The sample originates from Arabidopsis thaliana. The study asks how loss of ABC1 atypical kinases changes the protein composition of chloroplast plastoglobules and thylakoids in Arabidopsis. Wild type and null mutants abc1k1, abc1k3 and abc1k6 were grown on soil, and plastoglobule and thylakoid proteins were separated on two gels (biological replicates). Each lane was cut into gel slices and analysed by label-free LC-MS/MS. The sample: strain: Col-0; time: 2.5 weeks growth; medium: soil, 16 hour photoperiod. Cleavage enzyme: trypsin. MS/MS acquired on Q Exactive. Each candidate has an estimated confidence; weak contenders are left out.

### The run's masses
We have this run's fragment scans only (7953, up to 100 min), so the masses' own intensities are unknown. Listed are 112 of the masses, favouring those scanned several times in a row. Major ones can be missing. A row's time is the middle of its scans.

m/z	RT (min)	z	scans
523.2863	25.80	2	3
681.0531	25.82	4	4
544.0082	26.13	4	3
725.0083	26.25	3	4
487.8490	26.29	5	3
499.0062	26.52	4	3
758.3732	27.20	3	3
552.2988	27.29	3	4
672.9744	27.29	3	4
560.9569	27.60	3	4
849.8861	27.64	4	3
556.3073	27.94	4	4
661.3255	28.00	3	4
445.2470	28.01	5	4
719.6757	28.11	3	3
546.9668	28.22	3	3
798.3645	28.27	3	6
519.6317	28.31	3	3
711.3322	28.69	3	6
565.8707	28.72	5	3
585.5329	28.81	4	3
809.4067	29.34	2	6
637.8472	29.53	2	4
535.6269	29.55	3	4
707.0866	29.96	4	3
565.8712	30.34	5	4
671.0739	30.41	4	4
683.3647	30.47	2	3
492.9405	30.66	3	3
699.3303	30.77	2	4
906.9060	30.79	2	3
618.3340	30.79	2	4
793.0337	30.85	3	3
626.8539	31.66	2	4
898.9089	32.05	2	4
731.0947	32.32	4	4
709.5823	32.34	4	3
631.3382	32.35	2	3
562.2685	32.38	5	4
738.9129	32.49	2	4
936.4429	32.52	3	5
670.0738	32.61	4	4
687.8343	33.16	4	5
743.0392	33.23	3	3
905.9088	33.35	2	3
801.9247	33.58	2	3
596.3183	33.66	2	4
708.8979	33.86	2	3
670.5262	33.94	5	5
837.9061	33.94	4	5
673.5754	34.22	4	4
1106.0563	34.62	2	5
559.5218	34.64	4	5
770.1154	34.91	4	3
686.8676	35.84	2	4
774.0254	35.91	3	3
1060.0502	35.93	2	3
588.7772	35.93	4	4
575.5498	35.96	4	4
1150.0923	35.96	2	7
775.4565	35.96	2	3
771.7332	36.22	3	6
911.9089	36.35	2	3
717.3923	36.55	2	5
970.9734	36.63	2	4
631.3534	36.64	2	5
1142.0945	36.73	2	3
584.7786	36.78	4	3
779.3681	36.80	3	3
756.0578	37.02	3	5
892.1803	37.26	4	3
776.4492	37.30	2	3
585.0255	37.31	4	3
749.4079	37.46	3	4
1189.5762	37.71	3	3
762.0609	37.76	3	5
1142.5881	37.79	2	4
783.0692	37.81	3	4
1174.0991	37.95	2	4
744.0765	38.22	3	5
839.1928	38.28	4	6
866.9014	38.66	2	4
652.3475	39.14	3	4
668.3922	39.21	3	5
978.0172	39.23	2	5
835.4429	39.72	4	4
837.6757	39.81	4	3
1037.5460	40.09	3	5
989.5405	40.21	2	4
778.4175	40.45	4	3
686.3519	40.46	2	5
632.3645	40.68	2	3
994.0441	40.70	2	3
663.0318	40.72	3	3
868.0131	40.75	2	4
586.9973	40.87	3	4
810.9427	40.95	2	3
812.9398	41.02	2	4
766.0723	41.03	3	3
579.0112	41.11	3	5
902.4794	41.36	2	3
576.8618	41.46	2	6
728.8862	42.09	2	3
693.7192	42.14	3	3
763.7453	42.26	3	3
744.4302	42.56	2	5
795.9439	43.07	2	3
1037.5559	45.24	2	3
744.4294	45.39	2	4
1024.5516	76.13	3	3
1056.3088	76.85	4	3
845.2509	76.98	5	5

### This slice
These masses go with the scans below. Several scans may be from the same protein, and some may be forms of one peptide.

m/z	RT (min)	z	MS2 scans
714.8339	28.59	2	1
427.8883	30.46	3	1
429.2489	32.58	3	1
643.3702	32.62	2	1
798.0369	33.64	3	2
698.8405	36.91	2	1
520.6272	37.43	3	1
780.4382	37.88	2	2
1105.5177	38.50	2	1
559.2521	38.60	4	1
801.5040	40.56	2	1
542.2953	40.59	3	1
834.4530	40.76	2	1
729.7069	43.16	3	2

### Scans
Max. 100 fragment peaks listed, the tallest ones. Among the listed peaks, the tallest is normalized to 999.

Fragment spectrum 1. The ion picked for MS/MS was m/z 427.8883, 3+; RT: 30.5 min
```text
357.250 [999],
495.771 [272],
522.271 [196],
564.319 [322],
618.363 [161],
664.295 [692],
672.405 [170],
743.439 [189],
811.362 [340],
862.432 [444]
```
Identified fragments: y3 = 357.250; y8++ = 495.771; y5 = 618.363; b6 = 664.295; b7 = 811.362; y7 = 862.432
Candidate: SGFKEDFNPLK
Probability correct: 99%
Protein: Threonine synthase 2, chloroplastic (TS2, Q9SSP5)

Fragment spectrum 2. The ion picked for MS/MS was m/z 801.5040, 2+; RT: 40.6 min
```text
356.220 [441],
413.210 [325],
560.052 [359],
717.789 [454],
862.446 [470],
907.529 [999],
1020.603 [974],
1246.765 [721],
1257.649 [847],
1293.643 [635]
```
Identified fragments: y8 = 907.529; y9 = 1020.603; y11 = 1246.765
Candidate: KVQLLLGYLVQSIK
Probability correct: 60%
Alternative assignments: none of these (40%)
Protein: Alternative NAD(P)H-ubiquinone oxidoreductase C1, chloroplastic/mitochondrial (NDC1, Q8GXR9), if the peptide is right

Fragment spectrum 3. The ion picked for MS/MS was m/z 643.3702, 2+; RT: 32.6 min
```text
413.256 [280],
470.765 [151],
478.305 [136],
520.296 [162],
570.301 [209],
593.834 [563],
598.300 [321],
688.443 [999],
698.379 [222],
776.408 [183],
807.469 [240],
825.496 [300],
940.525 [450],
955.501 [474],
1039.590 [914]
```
Identified fragments: y7++ = 413.256; y8++ = 470.765; y4 = 478.305; y9++ = 520.296; a5 = 570.301; y10++ = 593.834; b5 = 598.300; y6 = 688.443; y7 = 825.496; y8 = 940.525; b8 = 955.501; y9 = 1039.590
Candidate: VFVDHPIFLAK
Probability correct: 99%
Protein: Granule-bound starch synthase 1, chloroplastic/amyloplastic (GBSS1, Q9MAQ0)

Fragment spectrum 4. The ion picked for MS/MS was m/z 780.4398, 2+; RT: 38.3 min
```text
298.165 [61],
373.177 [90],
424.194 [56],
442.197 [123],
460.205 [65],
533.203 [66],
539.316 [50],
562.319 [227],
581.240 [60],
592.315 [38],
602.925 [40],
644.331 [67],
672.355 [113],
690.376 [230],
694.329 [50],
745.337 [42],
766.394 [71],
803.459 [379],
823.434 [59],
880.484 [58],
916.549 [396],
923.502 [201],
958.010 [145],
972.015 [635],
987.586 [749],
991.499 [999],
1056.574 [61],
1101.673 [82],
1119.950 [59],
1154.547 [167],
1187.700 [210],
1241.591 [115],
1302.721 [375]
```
Identified fragments: b4 = 373.177; b5-H2O = 442.197; b5 = 460.205; y5 = 562.319; b7 = 644.331; y6-H2O = 672.355; y6 = 690.376; y7 = 803.459; y8 = 916.549; y9 = 987.586; y11 = 1187.700; y12 = 1302.721
Candidate: SAVDSIALLQSNLTK
Probability correct: 99%
Protein: Alternative NAD(P)H-ubiquinone oxidoreductase C1, chloroplastic/mitochondrial (NDC1, Q8GXR9)

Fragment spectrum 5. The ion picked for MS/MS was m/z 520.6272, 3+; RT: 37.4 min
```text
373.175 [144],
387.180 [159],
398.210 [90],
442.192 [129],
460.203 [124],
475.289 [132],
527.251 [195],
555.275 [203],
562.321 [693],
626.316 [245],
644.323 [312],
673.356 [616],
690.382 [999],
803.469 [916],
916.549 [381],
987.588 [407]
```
The same neutral mass as scan 4, in a different charge state. Shared peaks include scan 4's b4, b5, b7, y5, y6, y7, y8 and y9.
Identified fragments: b4 = 373.175; b5-H2O = 442.192; b5 = 460.203; y4 = 475.289; b6-H2O = 555.275; y5 = 562.321; b7-H2O = 626.316; b7 = 644.323; y6-NH3 = 673.356; y6 = 690.382; y7 = 803.469; y8 = 916.549; y9 = 987.588
Candidate: SAVDSIALLQSNLTK
Probability correct: 99%
Protein: Alternative NAD(P)H-ubiquinone oxidoreductase C1, chloroplastic/mitochondrial (NDC1, Q8GXR9)

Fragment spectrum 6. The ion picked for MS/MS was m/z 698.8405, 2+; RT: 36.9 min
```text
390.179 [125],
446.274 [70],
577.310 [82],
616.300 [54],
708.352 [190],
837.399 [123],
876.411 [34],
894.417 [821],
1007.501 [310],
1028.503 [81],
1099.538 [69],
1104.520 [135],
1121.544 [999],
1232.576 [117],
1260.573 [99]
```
Identified fragments: b3 = 390.179; y4 = 446.274; y5 = 577.310; y11-H2O++ = 616.300; y6 = 708.352; y7 = 837.399; y8-H2O = 876.411; y8 = 894.417; y9 = 1007.501; y10-NH3 = 1104.520; y10 = 1121.544; y11-NH3 = 1232.576
Candidate: FQNLGEMMTLGR
Probability correct: 99%
Protein: Alternative NAD(P)H-ubiquinone oxidoreductase C1, chloroplastic/mitochondrial (NDC1, Q8GXR9)

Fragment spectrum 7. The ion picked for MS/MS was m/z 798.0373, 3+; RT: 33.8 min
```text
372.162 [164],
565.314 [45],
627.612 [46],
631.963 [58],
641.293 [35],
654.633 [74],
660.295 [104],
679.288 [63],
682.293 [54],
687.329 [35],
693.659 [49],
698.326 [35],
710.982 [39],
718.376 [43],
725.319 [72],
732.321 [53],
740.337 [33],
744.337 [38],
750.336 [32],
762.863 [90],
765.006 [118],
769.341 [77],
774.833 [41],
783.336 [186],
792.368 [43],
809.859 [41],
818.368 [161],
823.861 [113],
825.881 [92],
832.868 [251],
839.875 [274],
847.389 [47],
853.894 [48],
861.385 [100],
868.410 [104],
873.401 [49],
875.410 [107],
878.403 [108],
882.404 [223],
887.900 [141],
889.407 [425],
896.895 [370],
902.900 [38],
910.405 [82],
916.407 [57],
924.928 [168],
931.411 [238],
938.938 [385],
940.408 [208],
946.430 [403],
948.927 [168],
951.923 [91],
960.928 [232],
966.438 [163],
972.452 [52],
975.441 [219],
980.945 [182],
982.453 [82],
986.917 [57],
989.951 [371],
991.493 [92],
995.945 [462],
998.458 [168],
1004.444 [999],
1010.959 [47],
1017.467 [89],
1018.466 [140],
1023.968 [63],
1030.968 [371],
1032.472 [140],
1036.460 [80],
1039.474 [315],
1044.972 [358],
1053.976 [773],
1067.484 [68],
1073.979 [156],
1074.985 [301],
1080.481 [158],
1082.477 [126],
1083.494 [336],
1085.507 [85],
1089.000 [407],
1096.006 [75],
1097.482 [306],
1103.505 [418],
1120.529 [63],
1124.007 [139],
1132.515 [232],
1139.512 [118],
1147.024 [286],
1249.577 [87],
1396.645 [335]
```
Identified fragments: y21+++ = 765.006; parent-NH3+++ = 792.368; y7 = 875.410; y16++ = 887.900; y17++ = 931.411; b10 = 1018.466; y10 = 1132.515; y21++ = 1147.024
Candidate: VYPNGSDEGVEIEAGDFVVFPK, carrying an aluminium ion in place of three protons (+23.958 Da) at an undetermined site
Probability correct: 25%
Alternative assignments: LRC[+57.0215]AHMGNYASM[+15.9949]EVTGREHR as its M+1 isotope (5%); none of these (70%)
More than one sequence is compatible with the scan.
Protein: (S)-ureidoglycine aminohydrolase cupin domain-containing protein (AN1_LOCUS17616, A0A654FMZ3), if the peptide is right

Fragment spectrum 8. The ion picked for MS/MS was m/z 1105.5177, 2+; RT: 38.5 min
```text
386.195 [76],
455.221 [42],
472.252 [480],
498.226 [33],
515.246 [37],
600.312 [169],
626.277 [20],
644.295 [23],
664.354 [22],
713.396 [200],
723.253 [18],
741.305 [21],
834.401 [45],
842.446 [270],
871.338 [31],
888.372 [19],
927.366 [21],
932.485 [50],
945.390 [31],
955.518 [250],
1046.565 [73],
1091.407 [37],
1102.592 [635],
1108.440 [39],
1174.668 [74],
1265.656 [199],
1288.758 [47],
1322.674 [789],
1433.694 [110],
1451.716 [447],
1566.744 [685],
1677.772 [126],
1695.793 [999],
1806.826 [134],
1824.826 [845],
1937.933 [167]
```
Identified fragments: y4-NH3 = 455.221; y4 = 472.252; b5-NH3 = 498.226; b5 = 515.246; y5 = 600.312; b6-H2O = 626.277; b6 = 644.295; y6 = 713.396; b7-H2O = 741.305; y7 = 842.446; b8-NH3 = 871.338; b8 = 888.372; b9-H2O = 927.366; b9 = 945.390; y8 = 955.518; b10-NH3 = 1091.407; y9 = 1102.592; b10 = 1108.440; y10 = 1265.656; y11 = 1322.674; y12-H2O = 1433.694; y12 = 1451.716; y13 = 1566.744; y14-H2O = 1677.772; y14 = 1695.793; y15-H2O = 1806.826; y15 = 1824.826; y16 = 1937.933
Candidate: ASNLEEDEGYFLELQPAER
Probability correct: 99%
Protein: Alternative NAD(P)H-ubiquinone oxidoreductase C1, chloroplastic/mitochondrial (NDC1, Q8GXR9)

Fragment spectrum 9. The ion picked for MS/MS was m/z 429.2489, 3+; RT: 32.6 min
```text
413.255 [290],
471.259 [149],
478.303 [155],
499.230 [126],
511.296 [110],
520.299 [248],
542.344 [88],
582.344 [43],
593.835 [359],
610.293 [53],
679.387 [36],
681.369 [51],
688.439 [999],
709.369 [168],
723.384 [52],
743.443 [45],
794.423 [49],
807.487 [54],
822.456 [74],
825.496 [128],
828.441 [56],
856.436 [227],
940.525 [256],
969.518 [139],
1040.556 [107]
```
Same neutral mass as scan 3, in a different charge state and at about the same time. Recurring here: scan 3's y4, y6, y7, y7++, y8, y9++ and y10++.
Identified fragments: y7++ = 413.255; y4 = 478.303; internal-FVDH = 499.230; y9-H2O++ = 511.296; y9++ = 520.299; y10++ = 593.835; y6 = 688.439; y7 = 825.496; y8 = 940.525
Candidate: VFVDHPIFLAK
Probability correct: 99%
Protein: Granule-bound starch synthase 1, chloroplastic/amyloplastic (GBSS1, Q9MAQ0)

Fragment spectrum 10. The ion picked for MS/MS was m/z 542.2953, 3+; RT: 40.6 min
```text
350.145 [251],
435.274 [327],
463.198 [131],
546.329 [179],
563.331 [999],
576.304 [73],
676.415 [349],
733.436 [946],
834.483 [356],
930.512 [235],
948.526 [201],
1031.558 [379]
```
Identified fragments: y3 = 435.274; y4 = 563.331; b5 = 576.304; y5 = 676.415; y6 = 733.436; y7 = 834.483; y8-H2O = 930.512; y8 = 948.526; y9-H2O = 1031.558
Candidate: FSDLLTNTGIQFLR
Probability correct: 99%
Protein: Alternative NAD(P)H-ubiquinone oxidoreductase C1, chloroplastic/mitochondrial (NDC1, Q8GXR9)

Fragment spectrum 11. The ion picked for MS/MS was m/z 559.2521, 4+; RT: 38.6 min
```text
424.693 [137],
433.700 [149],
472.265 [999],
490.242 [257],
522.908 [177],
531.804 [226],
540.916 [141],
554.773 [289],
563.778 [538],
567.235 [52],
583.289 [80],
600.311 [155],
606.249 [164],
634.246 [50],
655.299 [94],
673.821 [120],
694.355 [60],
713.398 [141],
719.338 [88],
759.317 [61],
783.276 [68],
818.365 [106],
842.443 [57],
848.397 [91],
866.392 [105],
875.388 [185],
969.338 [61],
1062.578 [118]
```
Identified fragments: y7-H2O++ = 424.693; y7++ = 433.700; y8++ = 490.242; y9-H2O++ = 554.773; y9++ = 563.778; y5-NH3 = 583.289; y5 = 600.311; y11++ = 673.821; y6 = 713.398; b7 = 759.317; y7-H2O = 848.397; y7 = 866.392
Candidate: ASNLEEDEGYFLELQPAER and an aluminium ion in place of three protons (+23.958 Da), position not fixed by the fragments
Probability correct: 40%
Alternative assignments: none of these (60%)
Protein: Alternative NAD(P)H-ubiquinone oxidoreductase C1, chloroplastic/mitochondrial (NDC1, Q8GXR9), if the peptide is right

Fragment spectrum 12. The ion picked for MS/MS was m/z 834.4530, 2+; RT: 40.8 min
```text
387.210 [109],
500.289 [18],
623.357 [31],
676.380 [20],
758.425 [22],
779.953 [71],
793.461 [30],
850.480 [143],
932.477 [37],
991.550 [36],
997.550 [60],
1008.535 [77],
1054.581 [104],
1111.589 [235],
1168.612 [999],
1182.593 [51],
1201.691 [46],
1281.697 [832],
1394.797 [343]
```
Identified fragments: b3 = 387.210; b4 = 500.289; y5 = 623.357; y7 = 793.461; y8 = 850.480; b10 = 932.477; y9 = 997.550; y10 = 1054.581; y11 = 1111.589; y12 = 1168.612; y13 = 1281.697; y14 = 1394.797
Candidate: VC[+71.0371]ILGGGFGGLYTALR
Probability correct: 75%
Alternative assignments: none of these (25%)
Protein: Alternative NAD(P)H-ubiquinone oxidoreductase C1, chloroplastic/mitochondrial (NDC1, Q8GXR9), if the peptide is right

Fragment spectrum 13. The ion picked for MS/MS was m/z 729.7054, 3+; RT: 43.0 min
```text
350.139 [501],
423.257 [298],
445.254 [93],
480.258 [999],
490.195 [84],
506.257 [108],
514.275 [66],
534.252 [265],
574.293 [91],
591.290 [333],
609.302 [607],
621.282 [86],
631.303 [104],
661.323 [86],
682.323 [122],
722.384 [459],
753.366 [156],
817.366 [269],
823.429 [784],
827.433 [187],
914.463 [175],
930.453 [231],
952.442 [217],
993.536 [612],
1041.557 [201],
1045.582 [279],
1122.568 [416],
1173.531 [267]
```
Identified fragments: b3 = 350.139; y5 = 480.258; b5 = 534.252; y6-H2O = 591.290; y6 = 609.302; b6 = 621.282; y7 = 722.384; y8 = 823.429; y16++ = 827.433; b9 = 952.442; y10 = 993.536; y11 = 1122.568
Candidate: YDAAISPSFIEGLTLEGPIGH
Probability correct: 99%
Protein: Alternative NAD(P)H-ubiquinone oxidoreductase C1, chloroplastic/mitochondrial (NDC1, Q8GXR9)

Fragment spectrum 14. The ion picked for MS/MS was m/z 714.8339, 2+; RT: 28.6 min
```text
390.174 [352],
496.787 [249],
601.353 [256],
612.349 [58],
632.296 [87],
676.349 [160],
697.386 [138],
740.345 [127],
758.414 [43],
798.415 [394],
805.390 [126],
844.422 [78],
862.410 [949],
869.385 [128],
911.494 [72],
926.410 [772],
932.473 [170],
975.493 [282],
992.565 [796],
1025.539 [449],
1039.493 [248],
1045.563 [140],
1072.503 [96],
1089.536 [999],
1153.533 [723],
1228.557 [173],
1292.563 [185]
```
Relative to scan 6, the neutral mass is about 31.99 Da heavier. The peaks in common include scan 6's b3. Shifted by that mass: scan 6's y6 to 740.345, y7 to 869.385, y8 to 926.410, y9 to 1039.493, y10 to 1153.533.
Identified fragments: b3 = 390.174; y11-H2O++ = 632.296; y6-CH4SO = 676.349; y6 = 740.345; y7-CH4SO = 805.390; y8-CH4SO = 862.410; y7 = 869.385; y8 = 926.410; y9-CH4SO = 975.493; y9 = 1039.493; y10-CH4SO = 1089.536; y10 = 1153.533
Candidate: FQNLGEM[+15.9949]M[+15.9949]TLGR
Probability correct: 90%
Protein: Alternative NAD(P)H-ubiquinone oxidoreductase C1, chloroplastic/mitochondrial (NDC1, Q8GXR9)

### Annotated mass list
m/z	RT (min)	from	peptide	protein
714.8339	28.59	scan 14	FQNLGEM[+15.9949]M[+15.9949]TLGR	NDC1
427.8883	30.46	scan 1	SGFKEDFNPLK	TS2
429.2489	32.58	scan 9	VFVDHPIFLAK	GBSS1
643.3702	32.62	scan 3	VFVDHPIFLAK	GBSS1
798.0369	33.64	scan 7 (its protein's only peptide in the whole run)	VYPNGSDEGVEIEAGDFVVFPK + an aluminium ion in place of three protons (+23.958 Da) (site open) (only a guess)	(S)-ureidoglycine aminohydrolase cupin domain-containing protein (A0A654FMZ3), if the peptide is right (rests on one peptide)
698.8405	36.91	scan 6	FQNLGEMMTLGR	NDC1
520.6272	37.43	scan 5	SAVDSIALLQSNLTK	NDC1
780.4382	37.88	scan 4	SAVDSIALLQSNLTK	NDC1
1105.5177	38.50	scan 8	ASNLEEDEGYFLELQPAER	NDC1
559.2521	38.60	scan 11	ASNLEEDEGYFLELQPAER with an aluminium ion in place of three protons (+23.958 Da); the site is not settled (only a guess)	NDC1, if the peptide is right
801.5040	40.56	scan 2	KVQLLLGYLVQSIK (uncertain)	NDC1, if the peptide is right
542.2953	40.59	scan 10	FSDLLTNTGIQFLR	NDC1
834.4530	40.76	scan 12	VC[+71.0371]ILGGGFGGLYTALR (uncertain)	NDC1, if the peptide is right
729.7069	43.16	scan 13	YDAAISPSFIEGLTLEGPIGH	NDC1

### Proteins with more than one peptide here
- Scans 4, 5, 6, 8, 10, 13 and 14: 5 peptides of Alternative NAD(P)H-ubiquinone oxidoreductase C1, chloroplastic/mitochondrial (NDC1, Q8GXR9). These scans cover residues 144-157, 318-336, 440-472 and 500-514 of its 519 residues. Scans 2, 11 and 12 may belong here too.